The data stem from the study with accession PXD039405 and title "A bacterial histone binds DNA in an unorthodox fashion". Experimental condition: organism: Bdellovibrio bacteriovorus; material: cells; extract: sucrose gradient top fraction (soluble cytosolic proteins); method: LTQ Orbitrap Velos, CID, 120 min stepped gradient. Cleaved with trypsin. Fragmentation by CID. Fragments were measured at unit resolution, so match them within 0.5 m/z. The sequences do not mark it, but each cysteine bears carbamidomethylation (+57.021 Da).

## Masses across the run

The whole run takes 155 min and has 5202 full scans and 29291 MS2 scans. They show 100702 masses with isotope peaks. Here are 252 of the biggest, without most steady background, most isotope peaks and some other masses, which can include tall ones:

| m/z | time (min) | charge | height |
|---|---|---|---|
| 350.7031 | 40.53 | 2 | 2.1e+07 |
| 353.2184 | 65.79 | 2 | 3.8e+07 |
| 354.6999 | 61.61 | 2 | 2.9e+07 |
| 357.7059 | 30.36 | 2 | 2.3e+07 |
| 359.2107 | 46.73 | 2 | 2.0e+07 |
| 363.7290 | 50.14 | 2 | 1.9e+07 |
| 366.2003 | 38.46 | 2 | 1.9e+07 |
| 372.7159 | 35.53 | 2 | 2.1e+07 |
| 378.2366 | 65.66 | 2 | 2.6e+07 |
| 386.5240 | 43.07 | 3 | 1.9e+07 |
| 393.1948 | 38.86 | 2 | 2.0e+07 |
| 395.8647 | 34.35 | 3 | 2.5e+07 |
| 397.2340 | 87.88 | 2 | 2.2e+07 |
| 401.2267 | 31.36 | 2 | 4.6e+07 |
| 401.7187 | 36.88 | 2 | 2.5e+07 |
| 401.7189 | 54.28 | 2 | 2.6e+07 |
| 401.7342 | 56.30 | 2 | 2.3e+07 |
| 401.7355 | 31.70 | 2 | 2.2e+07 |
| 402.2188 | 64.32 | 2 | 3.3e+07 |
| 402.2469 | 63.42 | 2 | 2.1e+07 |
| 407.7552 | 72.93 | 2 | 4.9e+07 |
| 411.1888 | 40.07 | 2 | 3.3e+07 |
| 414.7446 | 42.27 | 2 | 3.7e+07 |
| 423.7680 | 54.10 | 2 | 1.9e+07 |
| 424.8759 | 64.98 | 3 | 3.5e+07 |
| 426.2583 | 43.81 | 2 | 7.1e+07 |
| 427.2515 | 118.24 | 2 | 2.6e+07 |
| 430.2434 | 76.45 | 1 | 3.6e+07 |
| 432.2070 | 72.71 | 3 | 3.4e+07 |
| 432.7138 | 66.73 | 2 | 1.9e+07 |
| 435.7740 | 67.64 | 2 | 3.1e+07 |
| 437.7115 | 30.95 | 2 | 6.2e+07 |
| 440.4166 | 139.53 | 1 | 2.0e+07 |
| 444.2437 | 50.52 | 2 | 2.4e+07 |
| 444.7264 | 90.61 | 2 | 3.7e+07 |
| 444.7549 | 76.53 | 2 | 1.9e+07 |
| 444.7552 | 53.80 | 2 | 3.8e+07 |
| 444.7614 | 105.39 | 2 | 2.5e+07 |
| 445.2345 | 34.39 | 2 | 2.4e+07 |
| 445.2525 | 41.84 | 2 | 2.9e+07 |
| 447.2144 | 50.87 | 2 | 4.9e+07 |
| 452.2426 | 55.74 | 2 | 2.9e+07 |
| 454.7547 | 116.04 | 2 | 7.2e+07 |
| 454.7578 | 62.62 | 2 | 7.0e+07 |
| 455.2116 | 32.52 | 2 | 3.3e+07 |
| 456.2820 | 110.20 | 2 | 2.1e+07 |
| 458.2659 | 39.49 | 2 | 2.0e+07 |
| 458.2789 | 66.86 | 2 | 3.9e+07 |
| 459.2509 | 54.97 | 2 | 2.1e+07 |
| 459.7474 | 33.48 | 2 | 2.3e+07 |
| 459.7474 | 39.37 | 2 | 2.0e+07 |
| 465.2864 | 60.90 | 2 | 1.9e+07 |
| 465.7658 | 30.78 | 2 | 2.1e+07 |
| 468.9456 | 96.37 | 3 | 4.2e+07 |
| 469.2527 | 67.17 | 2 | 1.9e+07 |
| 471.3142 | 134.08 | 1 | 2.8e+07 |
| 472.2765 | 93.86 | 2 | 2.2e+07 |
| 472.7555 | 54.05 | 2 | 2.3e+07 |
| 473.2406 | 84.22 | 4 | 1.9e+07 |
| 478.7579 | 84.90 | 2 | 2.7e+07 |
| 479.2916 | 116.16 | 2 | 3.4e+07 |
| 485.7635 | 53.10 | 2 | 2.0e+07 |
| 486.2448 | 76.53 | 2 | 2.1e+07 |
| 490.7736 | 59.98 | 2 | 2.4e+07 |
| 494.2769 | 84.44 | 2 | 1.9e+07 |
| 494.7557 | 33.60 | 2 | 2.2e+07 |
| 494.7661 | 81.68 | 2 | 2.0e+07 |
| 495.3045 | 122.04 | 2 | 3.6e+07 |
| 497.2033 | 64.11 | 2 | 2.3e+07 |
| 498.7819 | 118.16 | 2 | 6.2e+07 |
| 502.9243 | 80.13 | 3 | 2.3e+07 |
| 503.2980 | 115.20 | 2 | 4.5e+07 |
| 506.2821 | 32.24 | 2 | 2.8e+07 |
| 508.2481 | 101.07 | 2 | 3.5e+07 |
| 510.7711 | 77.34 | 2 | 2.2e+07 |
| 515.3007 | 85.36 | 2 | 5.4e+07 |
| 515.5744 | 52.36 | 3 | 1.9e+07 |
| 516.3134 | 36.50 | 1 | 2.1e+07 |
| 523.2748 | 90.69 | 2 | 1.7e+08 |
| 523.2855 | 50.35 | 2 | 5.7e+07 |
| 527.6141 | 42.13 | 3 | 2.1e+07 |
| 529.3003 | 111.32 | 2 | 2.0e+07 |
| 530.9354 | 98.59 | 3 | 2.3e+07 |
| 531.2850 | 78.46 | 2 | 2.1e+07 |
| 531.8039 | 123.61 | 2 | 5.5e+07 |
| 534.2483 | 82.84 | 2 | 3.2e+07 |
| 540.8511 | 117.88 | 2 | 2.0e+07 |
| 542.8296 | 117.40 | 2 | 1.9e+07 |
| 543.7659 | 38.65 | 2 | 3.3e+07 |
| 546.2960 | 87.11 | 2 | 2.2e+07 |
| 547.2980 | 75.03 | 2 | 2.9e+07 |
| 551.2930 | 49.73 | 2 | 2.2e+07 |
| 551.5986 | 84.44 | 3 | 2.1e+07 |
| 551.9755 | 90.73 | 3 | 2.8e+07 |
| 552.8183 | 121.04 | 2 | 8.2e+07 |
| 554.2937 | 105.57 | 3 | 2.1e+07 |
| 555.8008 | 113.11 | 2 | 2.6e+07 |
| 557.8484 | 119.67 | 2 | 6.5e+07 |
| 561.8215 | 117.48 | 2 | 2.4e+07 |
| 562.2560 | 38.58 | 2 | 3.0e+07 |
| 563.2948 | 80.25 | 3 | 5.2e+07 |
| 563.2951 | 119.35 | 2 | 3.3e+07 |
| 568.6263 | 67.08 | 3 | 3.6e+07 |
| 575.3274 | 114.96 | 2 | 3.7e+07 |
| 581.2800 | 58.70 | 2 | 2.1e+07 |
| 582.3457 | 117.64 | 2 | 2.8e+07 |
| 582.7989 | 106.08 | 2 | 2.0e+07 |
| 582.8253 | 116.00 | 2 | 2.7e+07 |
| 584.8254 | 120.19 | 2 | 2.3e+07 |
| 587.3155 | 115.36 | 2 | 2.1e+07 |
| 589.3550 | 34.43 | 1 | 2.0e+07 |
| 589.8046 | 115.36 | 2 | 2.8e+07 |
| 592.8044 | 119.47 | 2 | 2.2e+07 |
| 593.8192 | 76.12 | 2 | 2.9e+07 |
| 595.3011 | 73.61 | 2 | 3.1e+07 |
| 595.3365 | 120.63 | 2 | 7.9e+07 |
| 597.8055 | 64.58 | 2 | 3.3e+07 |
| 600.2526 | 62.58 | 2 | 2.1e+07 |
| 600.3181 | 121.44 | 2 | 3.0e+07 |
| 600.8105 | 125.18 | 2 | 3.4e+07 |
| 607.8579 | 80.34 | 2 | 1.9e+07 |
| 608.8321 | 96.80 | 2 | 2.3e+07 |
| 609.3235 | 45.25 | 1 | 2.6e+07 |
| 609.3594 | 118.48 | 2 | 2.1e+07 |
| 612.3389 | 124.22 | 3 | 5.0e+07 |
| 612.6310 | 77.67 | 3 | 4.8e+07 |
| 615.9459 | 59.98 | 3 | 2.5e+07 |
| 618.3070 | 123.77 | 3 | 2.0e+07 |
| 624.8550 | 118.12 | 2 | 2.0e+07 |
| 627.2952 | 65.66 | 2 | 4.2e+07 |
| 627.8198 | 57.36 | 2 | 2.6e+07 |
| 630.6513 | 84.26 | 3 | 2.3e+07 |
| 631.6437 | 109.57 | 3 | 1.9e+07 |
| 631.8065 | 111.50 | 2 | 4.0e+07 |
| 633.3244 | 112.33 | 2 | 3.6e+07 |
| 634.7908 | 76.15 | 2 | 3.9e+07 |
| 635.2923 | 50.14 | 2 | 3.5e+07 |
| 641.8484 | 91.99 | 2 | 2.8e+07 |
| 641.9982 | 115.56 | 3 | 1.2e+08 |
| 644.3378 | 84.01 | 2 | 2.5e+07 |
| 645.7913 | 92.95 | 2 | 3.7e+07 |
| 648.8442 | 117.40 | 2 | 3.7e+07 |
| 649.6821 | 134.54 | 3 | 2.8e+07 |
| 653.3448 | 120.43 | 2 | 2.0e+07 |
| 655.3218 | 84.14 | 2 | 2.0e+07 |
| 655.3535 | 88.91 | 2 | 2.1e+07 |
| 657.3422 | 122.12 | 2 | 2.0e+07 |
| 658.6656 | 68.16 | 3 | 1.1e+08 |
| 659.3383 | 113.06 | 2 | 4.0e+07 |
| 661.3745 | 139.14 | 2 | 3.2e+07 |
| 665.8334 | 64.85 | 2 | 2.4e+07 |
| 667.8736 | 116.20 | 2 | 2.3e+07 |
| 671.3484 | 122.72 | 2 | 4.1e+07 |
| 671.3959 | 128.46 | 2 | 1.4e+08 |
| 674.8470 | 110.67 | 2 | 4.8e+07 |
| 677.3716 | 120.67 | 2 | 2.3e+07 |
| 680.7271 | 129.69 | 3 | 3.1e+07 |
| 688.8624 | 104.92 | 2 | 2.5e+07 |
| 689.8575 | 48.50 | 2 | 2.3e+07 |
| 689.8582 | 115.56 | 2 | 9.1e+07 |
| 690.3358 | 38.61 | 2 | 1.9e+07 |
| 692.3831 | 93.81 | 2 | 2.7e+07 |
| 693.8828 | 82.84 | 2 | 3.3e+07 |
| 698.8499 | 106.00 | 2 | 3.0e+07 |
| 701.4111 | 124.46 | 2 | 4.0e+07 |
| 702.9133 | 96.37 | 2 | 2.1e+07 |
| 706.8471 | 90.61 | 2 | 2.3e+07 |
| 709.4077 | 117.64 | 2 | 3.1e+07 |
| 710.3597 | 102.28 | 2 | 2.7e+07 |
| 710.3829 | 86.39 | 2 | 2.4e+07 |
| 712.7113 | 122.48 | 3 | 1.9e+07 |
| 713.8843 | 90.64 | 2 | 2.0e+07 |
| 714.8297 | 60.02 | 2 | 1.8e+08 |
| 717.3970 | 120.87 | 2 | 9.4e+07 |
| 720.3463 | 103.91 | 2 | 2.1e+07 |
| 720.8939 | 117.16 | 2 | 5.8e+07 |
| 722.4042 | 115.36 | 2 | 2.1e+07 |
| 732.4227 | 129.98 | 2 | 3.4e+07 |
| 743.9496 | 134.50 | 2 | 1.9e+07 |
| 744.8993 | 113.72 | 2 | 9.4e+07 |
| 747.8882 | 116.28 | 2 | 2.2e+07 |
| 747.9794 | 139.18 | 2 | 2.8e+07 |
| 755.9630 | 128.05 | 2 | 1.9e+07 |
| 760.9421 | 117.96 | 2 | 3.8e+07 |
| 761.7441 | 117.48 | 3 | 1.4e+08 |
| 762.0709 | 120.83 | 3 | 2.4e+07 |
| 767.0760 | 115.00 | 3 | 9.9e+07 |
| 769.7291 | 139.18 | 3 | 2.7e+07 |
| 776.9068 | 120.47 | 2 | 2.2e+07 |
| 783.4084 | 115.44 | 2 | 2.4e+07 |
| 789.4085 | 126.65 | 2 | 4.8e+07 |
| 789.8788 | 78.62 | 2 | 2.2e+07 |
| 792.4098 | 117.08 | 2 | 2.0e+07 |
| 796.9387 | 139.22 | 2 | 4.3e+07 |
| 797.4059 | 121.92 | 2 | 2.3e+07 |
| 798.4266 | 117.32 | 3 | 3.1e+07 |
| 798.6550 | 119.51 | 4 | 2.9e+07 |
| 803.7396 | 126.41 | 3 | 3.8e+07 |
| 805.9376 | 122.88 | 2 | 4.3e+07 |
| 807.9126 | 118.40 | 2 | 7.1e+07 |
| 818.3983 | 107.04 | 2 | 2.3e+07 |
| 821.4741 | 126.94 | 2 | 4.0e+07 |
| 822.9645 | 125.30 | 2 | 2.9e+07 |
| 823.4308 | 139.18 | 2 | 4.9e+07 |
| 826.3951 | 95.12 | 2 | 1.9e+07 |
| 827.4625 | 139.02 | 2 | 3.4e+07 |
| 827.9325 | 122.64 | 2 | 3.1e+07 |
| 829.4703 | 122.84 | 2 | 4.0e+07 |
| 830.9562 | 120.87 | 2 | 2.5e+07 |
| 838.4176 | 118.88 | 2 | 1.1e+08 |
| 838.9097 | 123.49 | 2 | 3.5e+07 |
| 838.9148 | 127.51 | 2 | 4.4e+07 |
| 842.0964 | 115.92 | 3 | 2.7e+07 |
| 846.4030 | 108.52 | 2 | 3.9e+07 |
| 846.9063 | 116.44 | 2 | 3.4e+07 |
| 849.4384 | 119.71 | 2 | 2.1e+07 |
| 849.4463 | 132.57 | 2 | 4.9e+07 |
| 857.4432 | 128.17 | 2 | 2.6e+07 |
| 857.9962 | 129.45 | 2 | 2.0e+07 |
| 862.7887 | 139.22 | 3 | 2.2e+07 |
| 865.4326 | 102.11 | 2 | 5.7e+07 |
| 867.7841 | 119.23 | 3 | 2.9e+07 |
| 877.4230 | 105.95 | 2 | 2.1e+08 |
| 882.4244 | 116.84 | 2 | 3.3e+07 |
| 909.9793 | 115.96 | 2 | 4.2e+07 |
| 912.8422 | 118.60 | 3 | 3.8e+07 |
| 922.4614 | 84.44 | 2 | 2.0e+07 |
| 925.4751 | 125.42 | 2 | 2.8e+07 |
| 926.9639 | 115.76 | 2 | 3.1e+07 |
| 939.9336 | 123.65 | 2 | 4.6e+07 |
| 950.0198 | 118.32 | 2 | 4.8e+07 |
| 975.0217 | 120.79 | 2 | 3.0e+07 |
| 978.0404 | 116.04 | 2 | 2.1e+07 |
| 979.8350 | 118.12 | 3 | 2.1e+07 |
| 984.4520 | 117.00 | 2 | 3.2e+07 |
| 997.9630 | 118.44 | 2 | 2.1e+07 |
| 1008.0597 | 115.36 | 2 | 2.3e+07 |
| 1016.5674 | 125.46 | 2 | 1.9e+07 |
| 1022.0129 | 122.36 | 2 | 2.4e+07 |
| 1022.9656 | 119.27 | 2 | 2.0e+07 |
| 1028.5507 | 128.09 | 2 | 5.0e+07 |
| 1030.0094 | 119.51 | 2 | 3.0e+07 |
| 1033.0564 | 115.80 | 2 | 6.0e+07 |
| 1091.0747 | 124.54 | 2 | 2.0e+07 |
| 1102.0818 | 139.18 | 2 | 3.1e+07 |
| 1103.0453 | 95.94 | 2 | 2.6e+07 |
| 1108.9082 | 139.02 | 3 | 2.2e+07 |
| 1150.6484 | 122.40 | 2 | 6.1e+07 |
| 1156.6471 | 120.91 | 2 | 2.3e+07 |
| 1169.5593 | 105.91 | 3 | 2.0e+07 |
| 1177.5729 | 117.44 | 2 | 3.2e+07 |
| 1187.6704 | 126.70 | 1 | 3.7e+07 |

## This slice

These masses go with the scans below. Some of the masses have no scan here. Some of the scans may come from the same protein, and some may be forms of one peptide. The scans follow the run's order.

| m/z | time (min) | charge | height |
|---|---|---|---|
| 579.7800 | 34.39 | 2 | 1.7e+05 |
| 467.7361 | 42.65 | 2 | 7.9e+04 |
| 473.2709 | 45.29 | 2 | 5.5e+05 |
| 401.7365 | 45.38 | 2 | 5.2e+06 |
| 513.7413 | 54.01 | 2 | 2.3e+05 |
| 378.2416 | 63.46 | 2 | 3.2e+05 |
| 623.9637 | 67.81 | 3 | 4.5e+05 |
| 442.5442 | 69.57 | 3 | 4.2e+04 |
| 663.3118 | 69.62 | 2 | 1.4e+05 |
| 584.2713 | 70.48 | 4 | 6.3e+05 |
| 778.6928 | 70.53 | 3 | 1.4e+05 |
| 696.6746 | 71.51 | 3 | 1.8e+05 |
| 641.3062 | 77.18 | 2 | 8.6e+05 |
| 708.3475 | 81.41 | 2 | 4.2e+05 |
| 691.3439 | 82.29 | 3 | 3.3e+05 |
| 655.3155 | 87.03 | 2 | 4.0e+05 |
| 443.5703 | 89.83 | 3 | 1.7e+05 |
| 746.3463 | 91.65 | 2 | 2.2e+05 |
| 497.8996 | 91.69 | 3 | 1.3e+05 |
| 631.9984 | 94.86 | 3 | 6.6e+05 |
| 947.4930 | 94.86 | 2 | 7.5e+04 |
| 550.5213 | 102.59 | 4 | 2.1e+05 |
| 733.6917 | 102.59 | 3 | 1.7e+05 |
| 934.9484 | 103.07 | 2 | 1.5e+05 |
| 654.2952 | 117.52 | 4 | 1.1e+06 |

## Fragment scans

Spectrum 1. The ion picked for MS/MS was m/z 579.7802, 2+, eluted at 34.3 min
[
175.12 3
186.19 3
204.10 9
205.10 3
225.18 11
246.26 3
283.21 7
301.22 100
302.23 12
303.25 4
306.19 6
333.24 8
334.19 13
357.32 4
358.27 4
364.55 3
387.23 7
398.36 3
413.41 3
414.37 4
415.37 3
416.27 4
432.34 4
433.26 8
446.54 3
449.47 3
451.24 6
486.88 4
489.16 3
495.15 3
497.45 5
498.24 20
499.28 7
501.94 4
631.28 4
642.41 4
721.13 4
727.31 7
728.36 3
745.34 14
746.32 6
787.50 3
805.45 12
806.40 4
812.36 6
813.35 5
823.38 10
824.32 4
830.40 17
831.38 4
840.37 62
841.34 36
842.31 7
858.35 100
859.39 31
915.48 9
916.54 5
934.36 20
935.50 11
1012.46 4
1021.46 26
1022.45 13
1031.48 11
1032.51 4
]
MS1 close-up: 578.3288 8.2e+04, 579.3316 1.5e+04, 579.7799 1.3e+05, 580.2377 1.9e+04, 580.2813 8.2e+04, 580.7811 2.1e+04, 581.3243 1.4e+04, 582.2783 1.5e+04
Peptide: HSEYNNIPGK (prob. 99%)
Peak identities: 186.19 y2-H2O, 204.10 y2, 225.18 b2, 283.21 y3-H2O, 301.22 y3, 414.37 y4, 489.16 a4, 631.28 b5, 642.41 y6, 727.31 b6-H2O, 745.34 b6, 746.32 b6 isotope, 805.45 y7, 806.40 y7 isotope, 830.40 a7, 840.37 b7-H2O, 841.34 b7-H2O isotope, 858.35 b7, 859.39 b7 isotope, 934.36 y8, 935.50 y8 isotope, 1012.46 b9, 1021.46 y9, 1022.45 y9 isotope

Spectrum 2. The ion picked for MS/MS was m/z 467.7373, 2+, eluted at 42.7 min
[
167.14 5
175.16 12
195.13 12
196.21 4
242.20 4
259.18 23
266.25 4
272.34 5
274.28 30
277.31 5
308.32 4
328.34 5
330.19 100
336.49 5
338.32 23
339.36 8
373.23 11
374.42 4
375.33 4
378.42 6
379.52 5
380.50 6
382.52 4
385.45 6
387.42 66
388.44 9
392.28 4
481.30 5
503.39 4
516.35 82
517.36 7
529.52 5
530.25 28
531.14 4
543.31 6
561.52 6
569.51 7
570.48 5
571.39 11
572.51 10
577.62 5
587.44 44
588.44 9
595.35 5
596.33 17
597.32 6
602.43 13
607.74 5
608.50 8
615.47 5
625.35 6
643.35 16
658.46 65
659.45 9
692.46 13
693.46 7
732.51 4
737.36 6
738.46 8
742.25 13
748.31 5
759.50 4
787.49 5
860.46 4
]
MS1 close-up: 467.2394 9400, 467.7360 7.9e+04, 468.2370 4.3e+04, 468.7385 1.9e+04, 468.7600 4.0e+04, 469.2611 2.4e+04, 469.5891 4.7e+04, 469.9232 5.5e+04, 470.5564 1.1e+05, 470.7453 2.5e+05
Peptide: EM[Oxidation]AAEIVR (prob. 95%)
Peak identities: 175.16 y1, 259.18 b2-H2O, 274.28 y2, 330.19 b3-H2O, 387.42 y3, 388.44 y3 isotope, 516.35 y4, 517.36 y4 isotope, 530.25 b5-H2O, 531.14 b5-H2O isotope, 587.44 y5, 588.44 y5 isotope, 643.35 b6-H2O, 658.46 y6, 659.45 y6 isotope, 787.49 y7-H2O

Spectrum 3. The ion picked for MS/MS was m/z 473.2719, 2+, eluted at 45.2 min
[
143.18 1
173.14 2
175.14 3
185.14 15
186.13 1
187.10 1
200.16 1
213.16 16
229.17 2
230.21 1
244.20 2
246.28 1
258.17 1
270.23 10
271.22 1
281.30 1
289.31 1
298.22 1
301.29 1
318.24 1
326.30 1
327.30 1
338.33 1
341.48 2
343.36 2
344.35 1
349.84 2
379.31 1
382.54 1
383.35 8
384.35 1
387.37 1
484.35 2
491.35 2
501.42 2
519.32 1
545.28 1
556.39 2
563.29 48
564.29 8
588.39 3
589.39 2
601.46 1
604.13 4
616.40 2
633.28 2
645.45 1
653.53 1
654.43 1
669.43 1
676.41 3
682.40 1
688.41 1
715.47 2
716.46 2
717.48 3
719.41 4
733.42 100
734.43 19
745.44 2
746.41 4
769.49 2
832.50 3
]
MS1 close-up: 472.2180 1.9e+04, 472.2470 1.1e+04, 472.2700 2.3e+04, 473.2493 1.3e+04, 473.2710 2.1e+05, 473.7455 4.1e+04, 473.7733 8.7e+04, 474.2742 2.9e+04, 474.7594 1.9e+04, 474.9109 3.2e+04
Peptide: IVGITGSNGK (prob. 85%) / VLGITGSNGK (prob. 5%)
Peak identities for the leading candidate: 185.14 a2, 213.16 b2, 270.23 b3, 383.35 b4, 384.35 b4 isotope, 563.29 y6, 564.29 y6 isotope, 676.41 y7, 715.47 y8-H2O, 716.46 y8-NH3, 733.42 y8, 734.43 y8 isotope, 832.50 y9

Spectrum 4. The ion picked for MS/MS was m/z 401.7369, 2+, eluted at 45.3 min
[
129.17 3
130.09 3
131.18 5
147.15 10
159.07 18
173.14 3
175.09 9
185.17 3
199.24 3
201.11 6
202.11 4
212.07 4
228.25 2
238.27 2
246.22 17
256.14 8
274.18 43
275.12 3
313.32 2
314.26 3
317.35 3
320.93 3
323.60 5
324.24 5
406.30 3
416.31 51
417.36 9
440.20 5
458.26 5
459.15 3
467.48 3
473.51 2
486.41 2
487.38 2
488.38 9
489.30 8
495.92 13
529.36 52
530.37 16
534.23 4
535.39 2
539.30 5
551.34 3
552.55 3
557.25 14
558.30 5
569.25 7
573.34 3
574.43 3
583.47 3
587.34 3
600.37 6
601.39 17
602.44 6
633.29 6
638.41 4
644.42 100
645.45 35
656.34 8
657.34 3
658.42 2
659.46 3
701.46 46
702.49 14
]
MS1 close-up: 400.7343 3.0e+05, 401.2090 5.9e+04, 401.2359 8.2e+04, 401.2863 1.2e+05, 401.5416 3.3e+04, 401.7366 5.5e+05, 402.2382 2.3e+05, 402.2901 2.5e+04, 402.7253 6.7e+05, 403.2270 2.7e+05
Peptide: TGDIAVVK (prob. 99%)
Peak identities: 129.17 y1-H2O, 131.18 a2, 147.15 y1, 159.07 b2, 246.22 y2, 256.14 b3-H2O, 274.18 b3, 416.31 y4, 417.36 y4 isotope, 440.20 b5-H2O, 458.26 b5, 529.36 y5, 530.37 y5 isotope, 539.30 b6-H2O, 557.25 b6, 558.30 b6 isotope, 638.41 b7-H2O, 644.42 y6, 645.45 y6 isotope, 656.34 b7, 657.34 b7 isotope, 701.46 y7, 702.49 y7 isotope

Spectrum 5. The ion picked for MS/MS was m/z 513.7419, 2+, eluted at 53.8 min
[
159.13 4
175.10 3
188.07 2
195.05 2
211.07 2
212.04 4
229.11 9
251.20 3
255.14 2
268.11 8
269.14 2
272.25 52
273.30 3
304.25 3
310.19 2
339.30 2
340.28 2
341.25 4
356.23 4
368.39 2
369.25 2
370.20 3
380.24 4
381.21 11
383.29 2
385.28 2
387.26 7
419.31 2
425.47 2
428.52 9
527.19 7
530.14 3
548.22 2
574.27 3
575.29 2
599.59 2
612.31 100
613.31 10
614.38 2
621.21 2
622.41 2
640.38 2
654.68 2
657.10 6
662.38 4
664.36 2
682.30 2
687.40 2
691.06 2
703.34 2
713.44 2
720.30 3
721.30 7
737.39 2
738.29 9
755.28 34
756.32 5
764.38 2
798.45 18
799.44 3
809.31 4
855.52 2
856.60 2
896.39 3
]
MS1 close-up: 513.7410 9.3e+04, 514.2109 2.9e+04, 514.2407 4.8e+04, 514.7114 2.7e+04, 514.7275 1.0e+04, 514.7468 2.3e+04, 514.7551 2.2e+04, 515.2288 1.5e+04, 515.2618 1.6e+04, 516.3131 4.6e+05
Peptide: NNWPQDPR (prob. 99%)
Peak identities: 159.13 W immonium, 175.10 y1, 211.07 b2-H2O, 212.04 b2-NH3, 229.11 b2, 272.25 y2, 370.20 y3-NH3, 612.31 y5, 613.31 y5 isotope, 737.39 b6-H2O, 738.29 b6-NH3, 755.28 b6, 756.32 b6 isotope, 798.45 y6, 799.44 y6 isotope

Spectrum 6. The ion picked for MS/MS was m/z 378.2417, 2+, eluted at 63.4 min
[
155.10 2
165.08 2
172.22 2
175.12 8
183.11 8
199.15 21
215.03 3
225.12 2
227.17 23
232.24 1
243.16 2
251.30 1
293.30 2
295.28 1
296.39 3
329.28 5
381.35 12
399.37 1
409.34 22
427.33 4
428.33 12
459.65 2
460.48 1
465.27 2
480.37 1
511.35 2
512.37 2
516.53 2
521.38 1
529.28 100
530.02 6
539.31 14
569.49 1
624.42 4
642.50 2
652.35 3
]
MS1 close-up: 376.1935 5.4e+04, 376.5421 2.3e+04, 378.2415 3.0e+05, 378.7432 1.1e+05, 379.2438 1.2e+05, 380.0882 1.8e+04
Peptide: LLTVPGR (prob. 99%)
Peak identities: 175.12 y1, 199.15 a2, 227.17 b2, 329.28 y3, 409.34 b4-H2O, 427.33 b4, 428.33 y4, 529.28 y5, 624.42 y6-H2O, 642.50 y6

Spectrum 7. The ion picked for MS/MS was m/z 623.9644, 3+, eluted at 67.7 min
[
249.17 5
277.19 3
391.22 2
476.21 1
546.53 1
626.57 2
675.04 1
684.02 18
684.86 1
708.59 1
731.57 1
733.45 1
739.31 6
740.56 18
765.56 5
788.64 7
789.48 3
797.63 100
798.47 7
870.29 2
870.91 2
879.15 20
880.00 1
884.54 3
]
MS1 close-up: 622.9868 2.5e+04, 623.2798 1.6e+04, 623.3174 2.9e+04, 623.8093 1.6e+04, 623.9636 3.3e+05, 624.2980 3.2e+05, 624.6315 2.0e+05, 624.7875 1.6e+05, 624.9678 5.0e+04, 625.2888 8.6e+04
Peptide: IYNLDNTQTHNM[Oxidation]YVK (prob. 99%)
Peak identities: 249.17 a2, 277.19 b2, 684.02 y11++, 740.56 y12++, 797.63 y13++, 879.15 y14++

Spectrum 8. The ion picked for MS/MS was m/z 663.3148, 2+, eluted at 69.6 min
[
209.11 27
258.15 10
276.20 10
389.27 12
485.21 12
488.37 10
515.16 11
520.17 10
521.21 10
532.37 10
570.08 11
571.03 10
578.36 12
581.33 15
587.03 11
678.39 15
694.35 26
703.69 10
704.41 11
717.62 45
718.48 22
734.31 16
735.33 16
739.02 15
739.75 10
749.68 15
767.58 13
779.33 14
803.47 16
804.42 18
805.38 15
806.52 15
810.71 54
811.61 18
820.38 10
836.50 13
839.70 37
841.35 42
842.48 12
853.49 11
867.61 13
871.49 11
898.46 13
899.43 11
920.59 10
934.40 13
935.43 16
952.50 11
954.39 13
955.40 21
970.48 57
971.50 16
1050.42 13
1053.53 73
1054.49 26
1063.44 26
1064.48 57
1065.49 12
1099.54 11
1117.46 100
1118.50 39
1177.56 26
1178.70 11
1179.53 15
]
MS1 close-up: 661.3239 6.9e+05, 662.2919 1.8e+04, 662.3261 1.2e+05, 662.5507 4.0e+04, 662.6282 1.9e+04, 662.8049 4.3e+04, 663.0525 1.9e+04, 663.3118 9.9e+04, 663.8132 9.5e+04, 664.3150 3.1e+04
Peptide: AHM[Oxidation]EFFGTIEK (prob. 99%)
Peak identities: 209.11 b2, 258.15 y2-H2O, 276.20 y2, 389.27 y3, 485.21 b4, 694.35 y6, 779.33 b6, 841.35 y7, 842.48 y7 isotope, 952.50 y8-H2O, 970.48 y8, 971.50 y8 isotope, 1050.42 b9, 1099.54 y9-H2O, 1117.46 y9, 1118.50 y9 isotope, 1179.53 b10

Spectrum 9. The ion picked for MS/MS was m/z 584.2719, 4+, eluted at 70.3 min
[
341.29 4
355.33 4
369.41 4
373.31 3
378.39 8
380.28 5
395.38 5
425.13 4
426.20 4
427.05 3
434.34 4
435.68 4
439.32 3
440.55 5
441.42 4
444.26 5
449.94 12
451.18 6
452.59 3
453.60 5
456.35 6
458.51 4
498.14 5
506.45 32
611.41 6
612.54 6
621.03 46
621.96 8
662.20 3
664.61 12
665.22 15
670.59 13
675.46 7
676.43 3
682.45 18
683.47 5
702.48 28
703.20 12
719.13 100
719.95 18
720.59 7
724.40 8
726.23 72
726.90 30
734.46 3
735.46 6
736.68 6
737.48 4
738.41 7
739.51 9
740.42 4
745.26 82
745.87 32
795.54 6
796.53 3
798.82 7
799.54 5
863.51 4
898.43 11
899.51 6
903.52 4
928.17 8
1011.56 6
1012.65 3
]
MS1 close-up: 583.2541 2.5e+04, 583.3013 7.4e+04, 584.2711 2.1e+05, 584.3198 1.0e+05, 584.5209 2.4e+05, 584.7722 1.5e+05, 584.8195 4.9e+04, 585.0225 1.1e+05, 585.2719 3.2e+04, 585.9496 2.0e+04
Peptide: TGAIHEECPVNDYITDRESK (prob. 99%)
Peak identities: 449.94 b8++, 506.45 y8++, 621.03 y10++, 664.61 y16+++, 670.59 y11++, 702.48 y17+++, 719.13 y12++, 726.23 y18+++, 738.41 b7, 745.26 y19+++, 863.51 y14++, 898.43 b8, 899.51 b8 isotope, 1011.56 y8, 1012.65 y8 isotope

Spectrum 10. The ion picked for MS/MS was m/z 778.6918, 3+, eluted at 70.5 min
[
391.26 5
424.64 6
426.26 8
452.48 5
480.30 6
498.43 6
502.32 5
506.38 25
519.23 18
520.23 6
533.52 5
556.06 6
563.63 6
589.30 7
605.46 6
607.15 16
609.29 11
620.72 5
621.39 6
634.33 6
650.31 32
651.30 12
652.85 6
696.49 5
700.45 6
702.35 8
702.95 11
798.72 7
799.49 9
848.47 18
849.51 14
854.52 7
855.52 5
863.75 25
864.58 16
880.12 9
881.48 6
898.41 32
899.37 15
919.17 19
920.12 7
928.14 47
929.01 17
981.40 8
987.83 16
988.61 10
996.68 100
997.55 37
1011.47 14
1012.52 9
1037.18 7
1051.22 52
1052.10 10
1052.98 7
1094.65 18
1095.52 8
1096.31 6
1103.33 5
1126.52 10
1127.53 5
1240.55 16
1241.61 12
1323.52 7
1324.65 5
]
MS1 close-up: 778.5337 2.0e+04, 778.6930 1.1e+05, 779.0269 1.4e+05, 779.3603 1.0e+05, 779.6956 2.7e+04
The same neutral mass as scan 9, at another charge and at about the same time. Shared peaks include that scan's b8, y8, y8++, y10++, y14++ and y17+++.
Peptide: TGAIHEECPVNDYITDRESK (prob. 99%)
Peak identities: 480.30 b5, 502.32 y4-NH3, 506.38 y8++, 519.23 y4, 520.23 y4 isotope, 609.29 b6, 620.72 y10++, 634.33 y5, 702.35 y17+++, 848.47 y7, 854.52 y14-H2O++, 863.75 y14++, 898.41 b8, 899.37 b8 isotope, 928.14 y15++, 996.68 y16++, 1011.47 y8, 1012.52 y8 isotope, 1051.22 b18++, 1094.65 b19++, 1126.52 y9, 1127.53 y9 isotope, 1240.55 y10, 1241.61 y10 isotope, 1323.52 b12, 1324.65 b12 isotope

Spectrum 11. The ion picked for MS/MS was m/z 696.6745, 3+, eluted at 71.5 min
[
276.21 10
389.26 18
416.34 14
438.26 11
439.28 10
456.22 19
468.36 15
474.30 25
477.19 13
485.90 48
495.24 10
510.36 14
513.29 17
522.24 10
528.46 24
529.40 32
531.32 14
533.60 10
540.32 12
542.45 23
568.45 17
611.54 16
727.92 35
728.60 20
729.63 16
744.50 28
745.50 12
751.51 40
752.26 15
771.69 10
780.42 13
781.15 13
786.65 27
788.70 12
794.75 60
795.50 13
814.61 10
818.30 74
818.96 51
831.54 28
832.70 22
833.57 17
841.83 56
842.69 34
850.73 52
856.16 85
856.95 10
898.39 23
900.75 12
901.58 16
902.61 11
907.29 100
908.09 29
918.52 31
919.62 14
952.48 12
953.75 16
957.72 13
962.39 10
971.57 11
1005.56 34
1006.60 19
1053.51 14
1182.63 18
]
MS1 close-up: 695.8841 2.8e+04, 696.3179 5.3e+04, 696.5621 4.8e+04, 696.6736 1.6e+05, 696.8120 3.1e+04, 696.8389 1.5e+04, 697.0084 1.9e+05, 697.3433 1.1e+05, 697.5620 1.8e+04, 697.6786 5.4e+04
Peptide: M[Oxidation]QIQNSHDLSSSNTLQLR (prob. 99%)
Peak identities: 276.21 b2, 389.26 b3, 416.34 y3, 485.90 b8++, 529.40 y4, 542.45 b9++, 744.50 y6, 745.50 y6 isotope, 780.42 b14++, 786.65 y14++, 831.54 y7, 850.73 y15++, 907.29 y16++, 918.52 y8, 919.62 y8 isotope, 952.48 b8-H2O, 957.72 b17++, 1005.56 y9, 1006.60 y9 isotope

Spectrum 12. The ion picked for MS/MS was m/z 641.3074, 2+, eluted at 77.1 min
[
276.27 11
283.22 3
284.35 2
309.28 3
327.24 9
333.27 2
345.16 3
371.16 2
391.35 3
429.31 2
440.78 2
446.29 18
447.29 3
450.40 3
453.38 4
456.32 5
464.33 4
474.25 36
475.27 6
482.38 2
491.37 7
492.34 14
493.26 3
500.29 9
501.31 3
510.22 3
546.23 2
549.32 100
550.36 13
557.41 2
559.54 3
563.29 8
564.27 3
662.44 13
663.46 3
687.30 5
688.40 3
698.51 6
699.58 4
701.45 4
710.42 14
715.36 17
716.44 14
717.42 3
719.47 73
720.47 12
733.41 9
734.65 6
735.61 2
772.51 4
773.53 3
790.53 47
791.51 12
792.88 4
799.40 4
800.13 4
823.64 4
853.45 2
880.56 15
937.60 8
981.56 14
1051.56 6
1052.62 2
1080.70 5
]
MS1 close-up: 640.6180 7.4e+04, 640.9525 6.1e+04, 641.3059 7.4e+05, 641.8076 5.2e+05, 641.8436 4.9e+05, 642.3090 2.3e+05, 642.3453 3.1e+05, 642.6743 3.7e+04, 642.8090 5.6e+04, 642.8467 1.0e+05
Peptide: ETNFAGIGTDTR (prob. 99%)
Peak identities: 276.27 y2, 327.24 b3-H2O, 345.16 b3, 391.35 y3, 464.33 a4, 474.25 b4-H2O, 492.34 y4 or b4, 546.23 b5-NH3, 549.32 y5, 550.36 y5 isotope, 563.29 b5, 564.27 b5 isotope, 662.44 y6, 663.46 y6 isotope, 701.45 y7-H2O, 715.36 b7-H2O, 719.47 y7, 720.47 y7 isotope, 733.41 b7, 790.53 y8, 791.51 y8 isotope, 937.60 y9, 1051.56 y10, 1052.62 y10 isotope

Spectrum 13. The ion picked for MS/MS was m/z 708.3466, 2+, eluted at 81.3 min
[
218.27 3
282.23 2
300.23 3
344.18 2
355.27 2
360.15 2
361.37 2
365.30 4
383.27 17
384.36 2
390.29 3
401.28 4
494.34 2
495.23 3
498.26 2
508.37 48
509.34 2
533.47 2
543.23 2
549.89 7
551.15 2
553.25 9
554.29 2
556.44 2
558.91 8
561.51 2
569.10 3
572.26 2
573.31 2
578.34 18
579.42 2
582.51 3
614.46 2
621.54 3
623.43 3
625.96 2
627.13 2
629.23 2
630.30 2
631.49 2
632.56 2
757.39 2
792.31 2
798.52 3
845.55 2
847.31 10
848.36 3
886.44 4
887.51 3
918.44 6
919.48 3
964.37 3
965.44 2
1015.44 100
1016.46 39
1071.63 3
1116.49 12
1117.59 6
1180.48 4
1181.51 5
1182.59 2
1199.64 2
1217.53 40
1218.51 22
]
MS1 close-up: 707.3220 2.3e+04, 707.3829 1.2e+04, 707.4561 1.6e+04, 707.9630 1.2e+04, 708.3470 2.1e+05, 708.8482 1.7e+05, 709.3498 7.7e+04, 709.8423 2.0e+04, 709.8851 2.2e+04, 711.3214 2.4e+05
Peptide: VVTTPAYMYGDAK (prob. 99%)
Peak identities: 218.27 y2, 300.23 b3, 383.27 b4-H2O, 384.36 b4-H2O isotope, 390.29 y4, 401.28 b4, 498.26 b5, 508.37 y9++, 553.25 y5, 554.29 y5 isotope, 558.91 y10++, 847.31 y7, 848.36 y7 isotope, 918.44 y8, 919.48 y8 isotope, 1015.44 y9, 1016.46 y9 isotope, 1116.49 y10, 1117.59 y10 isotope, 1180.48 b11-H2O, 1181.51 b11-NH3, 1182.59 b11-NH3 isotope, 1217.53 y11, 1218.51 y11 isotope

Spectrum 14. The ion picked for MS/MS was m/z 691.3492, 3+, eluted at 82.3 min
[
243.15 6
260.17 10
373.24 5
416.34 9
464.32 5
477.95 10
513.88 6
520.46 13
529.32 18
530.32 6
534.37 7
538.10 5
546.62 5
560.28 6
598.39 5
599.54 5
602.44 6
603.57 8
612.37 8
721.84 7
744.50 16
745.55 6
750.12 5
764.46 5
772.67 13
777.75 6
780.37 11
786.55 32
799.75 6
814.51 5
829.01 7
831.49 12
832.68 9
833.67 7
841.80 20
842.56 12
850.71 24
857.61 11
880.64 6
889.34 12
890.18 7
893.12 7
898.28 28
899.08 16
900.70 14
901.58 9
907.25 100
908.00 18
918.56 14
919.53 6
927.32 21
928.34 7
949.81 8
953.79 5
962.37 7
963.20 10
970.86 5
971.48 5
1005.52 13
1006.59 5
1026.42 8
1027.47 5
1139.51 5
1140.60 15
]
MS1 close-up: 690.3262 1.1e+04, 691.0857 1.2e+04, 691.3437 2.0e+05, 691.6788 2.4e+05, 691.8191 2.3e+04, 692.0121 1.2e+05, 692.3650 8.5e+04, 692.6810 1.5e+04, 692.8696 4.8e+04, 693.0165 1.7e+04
Relative to scan 11, this peptide measures about 15.98 Da lighter. The peaks in common include scan 11's y4, y6, y7, y8, y9, y14++, y15++ and y16++. Moved by the same mass, divided by the ion's charge: that scan's b2 to 260.17, b3 to 373.24, b8++ to 477.95, b9++ to 534.37, b14++ to 772.67.
Peptide: MQIQNSHDLSSSNTLQLR (prob. 90%)
Peak identities: 243.15 b2-NH3, 260.17 b2, 373.24 b3, 416.34 y3, 477.95 b8++, 529.32 y4, 530.32 y4 isotope, 534.37 b9++, 598.39 b5-NH3, 721.84 b13++, 744.50 y6, 745.55 y6 isotope, 772.67 b14++, 786.55 y14++, 814.51 y7-NH3, 829.01 b15++, 831.49 y7, 850.71 y15++, 893.12 b16++, 907.25 y16++, 918.56 y8, 919.53 y8 isotope, 949.81 b17++, 1005.52 y9, 1006.59 y9 isotope

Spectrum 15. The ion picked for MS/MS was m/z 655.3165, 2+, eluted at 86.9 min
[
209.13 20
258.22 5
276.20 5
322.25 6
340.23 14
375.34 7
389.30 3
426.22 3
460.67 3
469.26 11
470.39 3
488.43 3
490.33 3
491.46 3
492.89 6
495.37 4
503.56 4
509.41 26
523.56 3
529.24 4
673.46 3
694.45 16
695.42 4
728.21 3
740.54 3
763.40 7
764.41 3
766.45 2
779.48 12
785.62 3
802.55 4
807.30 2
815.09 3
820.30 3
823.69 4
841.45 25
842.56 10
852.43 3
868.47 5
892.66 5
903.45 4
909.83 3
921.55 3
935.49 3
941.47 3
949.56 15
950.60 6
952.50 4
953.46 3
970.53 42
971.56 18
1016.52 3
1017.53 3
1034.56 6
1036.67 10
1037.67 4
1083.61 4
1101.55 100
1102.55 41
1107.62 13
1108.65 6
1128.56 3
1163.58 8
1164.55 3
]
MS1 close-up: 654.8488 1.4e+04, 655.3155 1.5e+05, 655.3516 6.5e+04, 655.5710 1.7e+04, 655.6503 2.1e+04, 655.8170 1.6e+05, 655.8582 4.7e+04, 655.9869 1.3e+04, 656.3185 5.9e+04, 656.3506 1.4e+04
Against scan 8, this peptide measures about 16.00 Da lighter. Shared peaks include that scan's b2, y2, y3, y6, y7 and y8. Shifted by that mass: scan 8's b4 to 469.26, b6 to 763.40, b9 to 1034.56, b10 to 1163.58, y9 to 1101.55.
Peptide: AHMEFFGTIEK (prob. 99%)
Peak identities: 209.13 b2, 258.22 y2-H2O, 276.20 y2, 322.25 b3-H2O, 340.23 b3, 389.30 y3, 469.26 b4, 470.39 b4 isotope, 490.33 y4, 694.45 y6, 695.42 y6 isotope, 763.40 b6, 764.41 b6 isotope, 820.30 b7, 841.45 y7, 842.56 y7 isotope, 903.45 b8-H2O, 921.55 b8, 952.50 y8-H2O, 970.53 y8, 971.56 y8 isotope, 1016.52 b9-H2O, 1017.53 b9-H2O isotope, 1034.56 b9, 1083.61 y9-H2O, 1101.55 y9, 1102.55 y9 isotope, 1163.58 b10, 1164.55 b10 isotope

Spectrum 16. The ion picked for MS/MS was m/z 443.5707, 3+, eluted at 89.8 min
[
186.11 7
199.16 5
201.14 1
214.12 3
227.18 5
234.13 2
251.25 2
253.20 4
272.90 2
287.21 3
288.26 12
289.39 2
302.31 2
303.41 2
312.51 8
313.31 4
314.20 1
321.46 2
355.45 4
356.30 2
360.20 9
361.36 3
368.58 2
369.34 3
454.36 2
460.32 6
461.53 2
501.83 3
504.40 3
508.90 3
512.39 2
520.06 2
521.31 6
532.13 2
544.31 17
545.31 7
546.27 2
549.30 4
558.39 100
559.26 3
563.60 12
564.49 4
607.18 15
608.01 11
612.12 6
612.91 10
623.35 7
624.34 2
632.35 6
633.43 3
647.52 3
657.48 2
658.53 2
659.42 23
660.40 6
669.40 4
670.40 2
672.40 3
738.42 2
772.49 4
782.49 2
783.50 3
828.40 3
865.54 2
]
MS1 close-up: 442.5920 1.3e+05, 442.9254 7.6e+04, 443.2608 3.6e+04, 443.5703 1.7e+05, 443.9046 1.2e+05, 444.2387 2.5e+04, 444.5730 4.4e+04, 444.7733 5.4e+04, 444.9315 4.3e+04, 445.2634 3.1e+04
Peptide: NVLHLEYGDIR (prob. 99%)
Peak identities: 186.11 a2, 214.12 b2, 288.26 y2, 312.51 y5++, 460.32 y4, 501.83 y8++, 521.31 b9++, 558.39 y9++, 623.35 y5, 624.34 y5 isotope, 865.54 y7

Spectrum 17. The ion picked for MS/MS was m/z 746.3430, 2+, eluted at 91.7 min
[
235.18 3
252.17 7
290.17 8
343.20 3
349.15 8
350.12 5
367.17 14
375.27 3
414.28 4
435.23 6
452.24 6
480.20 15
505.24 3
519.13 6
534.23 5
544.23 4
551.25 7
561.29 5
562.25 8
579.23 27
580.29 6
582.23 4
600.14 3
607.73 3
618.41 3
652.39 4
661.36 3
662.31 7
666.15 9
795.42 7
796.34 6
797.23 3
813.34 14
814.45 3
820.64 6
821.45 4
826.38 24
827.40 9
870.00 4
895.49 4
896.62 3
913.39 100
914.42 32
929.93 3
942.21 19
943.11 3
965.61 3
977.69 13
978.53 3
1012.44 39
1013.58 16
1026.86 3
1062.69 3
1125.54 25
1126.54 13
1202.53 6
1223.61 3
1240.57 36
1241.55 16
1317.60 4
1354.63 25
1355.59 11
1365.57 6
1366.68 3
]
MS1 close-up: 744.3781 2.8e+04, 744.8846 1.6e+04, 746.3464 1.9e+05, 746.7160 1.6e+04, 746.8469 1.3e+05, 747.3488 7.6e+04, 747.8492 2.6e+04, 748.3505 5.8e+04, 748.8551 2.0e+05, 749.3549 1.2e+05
Peptide: HNDLVSFPYEDR (prob. 99%)
Peak identities: 235.18 b2-NH3, 252.17 b2, 290.17 y2, 349.15 b3-H2O, 367.17 b3, 452.24 a4, 480.20 b4, 551.25 a5, 561.29 b5-H2O, 562.25 b5-NH3, 579.23 b5, 580.29 b5 isotope, 582.23 y4, 661.36 y5-H2O, 662.31 y5-NH3, 795.42 b7-H2O, 813.34 b7, 814.45 b7 isotope, 826.38 y6, 827.40 y6 isotope, 913.39 y7, 914.42 y7 isotope, 1012.44 y8, 1013.58 y8 isotope, 1125.54 y9, 1126.54 y9 isotope, 1202.53 b10, 1223.61 y10-NH3, 1240.57 y10, 1241.55 y10 isotope, 1317.60 b11, 1354.63 y11, 1355.59 y11 isotope

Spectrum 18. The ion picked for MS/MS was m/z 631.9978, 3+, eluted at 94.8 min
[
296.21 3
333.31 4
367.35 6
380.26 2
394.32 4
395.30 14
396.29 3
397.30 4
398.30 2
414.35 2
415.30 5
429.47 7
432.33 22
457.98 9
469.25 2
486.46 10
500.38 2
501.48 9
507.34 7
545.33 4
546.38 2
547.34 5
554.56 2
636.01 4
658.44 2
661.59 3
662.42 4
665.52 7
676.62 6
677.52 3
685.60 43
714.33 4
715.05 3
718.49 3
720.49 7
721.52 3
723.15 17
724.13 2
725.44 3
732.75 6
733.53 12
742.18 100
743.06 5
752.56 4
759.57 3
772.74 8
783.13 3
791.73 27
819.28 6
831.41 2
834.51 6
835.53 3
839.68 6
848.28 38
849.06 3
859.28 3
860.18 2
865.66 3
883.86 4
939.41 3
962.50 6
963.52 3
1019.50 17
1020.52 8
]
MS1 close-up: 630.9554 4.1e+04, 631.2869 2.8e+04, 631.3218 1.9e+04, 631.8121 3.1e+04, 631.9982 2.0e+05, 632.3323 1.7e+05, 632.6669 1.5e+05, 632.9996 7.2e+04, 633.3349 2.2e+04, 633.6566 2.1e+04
Peptide: QALVLVNHGGATADDVWK (prob. 99%)
Peak identities: 296.21 b3-NH3, 333.31 y2, 394.32 b4-H2O, 395.30 b4-NH3, 396.29 b4-NH3 isotope, 414.35 y3-H2O, 415.30 y3-NH3, 432.33 y3, 457.98 b9-H2O++, 486.46 b10-H2O++, 501.48 y10-H2O++, 507.34 b5-H2O, 547.34 y4, 662.42 y5, 685.60 y13++, 720.49 b7-H2O, 723.15 b15-H2O++, 733.53 y6 or y14-NH3++, 742.18 y14++, 791.73 y15++, 834.51 y7, 835.53 y7 isotope, 848.28 y16++, 962.50 y9, 963.52 y9 isotope, 1019.50 y10, 1020.52 y10 isotope

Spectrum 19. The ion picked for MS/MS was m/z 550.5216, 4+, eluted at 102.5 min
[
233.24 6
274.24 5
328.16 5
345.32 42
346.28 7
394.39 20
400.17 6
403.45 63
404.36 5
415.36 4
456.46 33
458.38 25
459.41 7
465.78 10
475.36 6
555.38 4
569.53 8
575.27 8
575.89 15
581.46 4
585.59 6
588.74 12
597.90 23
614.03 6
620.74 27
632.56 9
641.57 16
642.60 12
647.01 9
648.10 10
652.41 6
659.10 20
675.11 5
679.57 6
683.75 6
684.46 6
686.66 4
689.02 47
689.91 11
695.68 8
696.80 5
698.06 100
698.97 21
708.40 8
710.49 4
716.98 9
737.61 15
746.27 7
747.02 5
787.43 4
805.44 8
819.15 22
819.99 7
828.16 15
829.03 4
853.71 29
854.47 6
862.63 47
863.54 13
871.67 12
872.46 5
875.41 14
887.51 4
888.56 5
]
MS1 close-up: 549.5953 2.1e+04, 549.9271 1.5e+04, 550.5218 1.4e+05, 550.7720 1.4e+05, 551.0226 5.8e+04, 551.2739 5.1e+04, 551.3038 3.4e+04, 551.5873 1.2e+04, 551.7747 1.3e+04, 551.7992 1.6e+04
Peptide: EQCFEALHHEIPYSIAVR (prob. 90%)
Peak identities: 274.24 y2, 328.16 y3-NH3, 345.32 y3, 400.17 b3-H2O, 403.45 y7++, 458.38 y4, 459.41 y4 isotope, 465.78 b11+++, 641.57 b10++, 648.10 y16+++, 689.02 b11-H2O++, 698.06 b11++, 708.40 y6, 787.43 y7-H2O, 805.44 y7, 828.16 b13++, 862.63 b14-H2O++, 871.67 b14++

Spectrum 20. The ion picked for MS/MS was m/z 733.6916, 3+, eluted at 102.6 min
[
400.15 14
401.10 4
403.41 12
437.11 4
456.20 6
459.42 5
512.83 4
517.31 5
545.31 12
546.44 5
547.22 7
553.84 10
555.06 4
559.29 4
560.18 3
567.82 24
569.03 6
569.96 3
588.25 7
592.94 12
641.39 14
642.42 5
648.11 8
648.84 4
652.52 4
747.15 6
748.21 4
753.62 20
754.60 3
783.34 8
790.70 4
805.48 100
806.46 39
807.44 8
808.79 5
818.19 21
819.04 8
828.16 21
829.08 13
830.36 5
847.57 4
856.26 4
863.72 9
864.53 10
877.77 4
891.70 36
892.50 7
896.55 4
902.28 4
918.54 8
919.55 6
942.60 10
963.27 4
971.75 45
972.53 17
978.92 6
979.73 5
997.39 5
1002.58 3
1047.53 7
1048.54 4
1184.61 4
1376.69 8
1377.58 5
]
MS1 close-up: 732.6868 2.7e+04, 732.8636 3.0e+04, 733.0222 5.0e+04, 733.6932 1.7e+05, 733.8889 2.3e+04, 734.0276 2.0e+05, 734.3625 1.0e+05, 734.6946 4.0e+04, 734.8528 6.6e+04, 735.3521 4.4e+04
Same neutral mass as scan 19, in a different charge state and at about the same time. Shared peaks include that scan's b10++, b13++, y7, y7++ and y16+++.
Peptide: EQCFEALHHEIPYSIAVR (prob. 99%)
Peak identities: 400.15 b3-H2O, 403.41 y7++, 545.31 y5, 546.44 y5 isotope, 547.22 b4-H2O, 567.82 b9-H2O++, 592.94 y10++, 641.39 b10++, 648.11 y16+++, 753.62 y13++, 805.48 y7, 806.46 y7 isotope, 818.19 y14++, 828.16 b13++, 891.70 y15++, 918.54 y8, 919.55 y8 isotope, 971.75 y16++, 997.39 b8-H2O, 1047.53 y9, 1048.54 y9 isotope, 1184.61 y10

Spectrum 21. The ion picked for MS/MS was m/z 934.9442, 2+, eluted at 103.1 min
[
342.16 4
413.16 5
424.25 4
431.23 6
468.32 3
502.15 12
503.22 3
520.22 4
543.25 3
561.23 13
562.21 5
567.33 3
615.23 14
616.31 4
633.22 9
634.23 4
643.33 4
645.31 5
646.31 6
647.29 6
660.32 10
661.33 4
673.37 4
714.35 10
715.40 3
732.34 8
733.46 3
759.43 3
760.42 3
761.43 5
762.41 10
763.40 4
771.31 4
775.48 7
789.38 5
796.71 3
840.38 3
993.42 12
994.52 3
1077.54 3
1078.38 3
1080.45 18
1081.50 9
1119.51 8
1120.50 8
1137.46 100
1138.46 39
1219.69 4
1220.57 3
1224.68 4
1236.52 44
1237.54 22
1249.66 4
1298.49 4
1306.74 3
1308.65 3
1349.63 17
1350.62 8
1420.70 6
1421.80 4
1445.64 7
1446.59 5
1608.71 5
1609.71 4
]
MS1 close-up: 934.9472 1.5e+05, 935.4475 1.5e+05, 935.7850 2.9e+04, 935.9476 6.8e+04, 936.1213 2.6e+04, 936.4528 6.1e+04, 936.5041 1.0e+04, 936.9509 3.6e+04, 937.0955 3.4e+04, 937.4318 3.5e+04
Peptide: EFTAALVGSSMDVHYNK (prob. 80%) / EFTAALVGSAM[Oxidation]DVHYNK (prob. 20%)
Peak identities for the leading candidate: 424.25 y3, 431.23 b4-H2O, 502.15 b5-H2O, 520.22 b5, 543.25 y4-H2O, 561.23 y4, 562.21 y4 isotope, 615.23 b6-H2O, 633.22 b6, 634.23 b6 isotope, 643.33 y5-NH3, 660.32 y5, 661.33 y5 isotope, 714.35 b7-H2O, 715.40 b7-H2O isotope, 732.34 b7, 733.46 b7 isotope, 761.43 a8, 771.31 b8-H2O, 775.48 y6, 789.38 b8, 993.42 y8, 994.52 y8 isotope, 1080.45 y9, 1081.50 y9 isotope, 1119.51 y10-H2O, 1120.50 y10-NH3, 1137.46 y10, 1138.46 y10 isotope, 1236.52 y11, 1237.54 y11 isotope, 1308.65 b13, 1349.63 y12, 1350.62 y12 isotope, 1420.70 y13, 1421.80 y13 isotope, 1445.64 b14, 1446.59 b14 isotope, 1608.71 b15, 1609.71 b15 isotope

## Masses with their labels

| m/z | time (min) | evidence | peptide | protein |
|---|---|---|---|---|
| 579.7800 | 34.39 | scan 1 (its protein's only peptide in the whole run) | HSEYNNIPGK | yhhW (rests on one peptide) |
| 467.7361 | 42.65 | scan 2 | EM[Oxidation]AAEIVR | era |
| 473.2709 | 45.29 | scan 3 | IVGITGSNGK | murF |
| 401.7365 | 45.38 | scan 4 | TGDIAVVK | murF |
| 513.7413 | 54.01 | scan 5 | NNWPQDPR | murB |
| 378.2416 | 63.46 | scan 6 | LLTVPGR | murF |
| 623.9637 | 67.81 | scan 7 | IYNLDNTQTHNM[Oxidation]YVK | murF |
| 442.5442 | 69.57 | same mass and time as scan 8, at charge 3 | AHM[Oxidation]EFFGTIEK | murF |
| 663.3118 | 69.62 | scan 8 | AHM[Oxidation]EFFGTIEK | murF |
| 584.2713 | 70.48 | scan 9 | TGAIHEECPVNDYITDRESK | elb |
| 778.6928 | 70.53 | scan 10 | TGAIHEECPVNDYITDRESK | elb |
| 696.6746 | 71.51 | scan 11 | M[Oxidation]QIQNSHDLSSSNTLQLR | murB |
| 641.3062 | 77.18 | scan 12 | ETNFAGIGTDTR | murF |
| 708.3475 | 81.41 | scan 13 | VVTTPAYMYGDAK | elb |
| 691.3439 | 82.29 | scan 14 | MQIQNSHDLSSSNTLQLR | murB |
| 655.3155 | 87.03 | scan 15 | AHMEFFGTIEK | murF |
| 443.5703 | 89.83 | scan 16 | NVLHLEYGDIR | murB |
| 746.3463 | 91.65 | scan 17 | HNDLVSFPYEDR | murB |
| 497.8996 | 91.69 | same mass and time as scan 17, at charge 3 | HNDLVSFPYEDR | murB |
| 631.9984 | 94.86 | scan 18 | QALVLVNHGGATADDVWK | murB |
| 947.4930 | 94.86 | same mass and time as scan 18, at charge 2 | QALVLVNHGGATADDVWK | murB |
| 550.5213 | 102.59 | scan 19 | EQCFEALHHEIPYSIAVR | era |
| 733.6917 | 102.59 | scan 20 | EQCFEALHHEIPYSIAVR | era |
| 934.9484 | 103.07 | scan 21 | EFTAALVGSSMDVHYNK (uncertain) | murF, if the peptide is right |
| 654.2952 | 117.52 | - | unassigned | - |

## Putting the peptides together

- Scans 2, 19 and 20: 2 peptides of GTPase Era (era, Q6MLR4). These scans cover residues 192-217 of its 303 residues.
- Scans 3, 4, 6, 7, 8, 12 and 15: 6 peptides of UDP-N-acetylmuramoyl-tripeptide--D-alanyl-D-alanine ligase (murF, Q6MIF5). These scans cover residues 22-33, 109-118, 194-204, 223-237, 360-366 and 443-450 of its 473 residues. Scan 21 may belong here too.
- Scans 5, 11, 14, 16, 17 and 18: 5 peptides of UDP-N-acetylenolpyruvoylglucosamine reductase (murB, P61433). These scans cover residues 1-18, 189-199, 205-212, 256-267 and 295-312 of its 336 residues.
- Scans 9, 10 and 13: 2 peptides of Enhancing lycopene biosynthesis protein 2 (elb, Q6MQ93). These scans cover residues 166-198 of its 217 residues.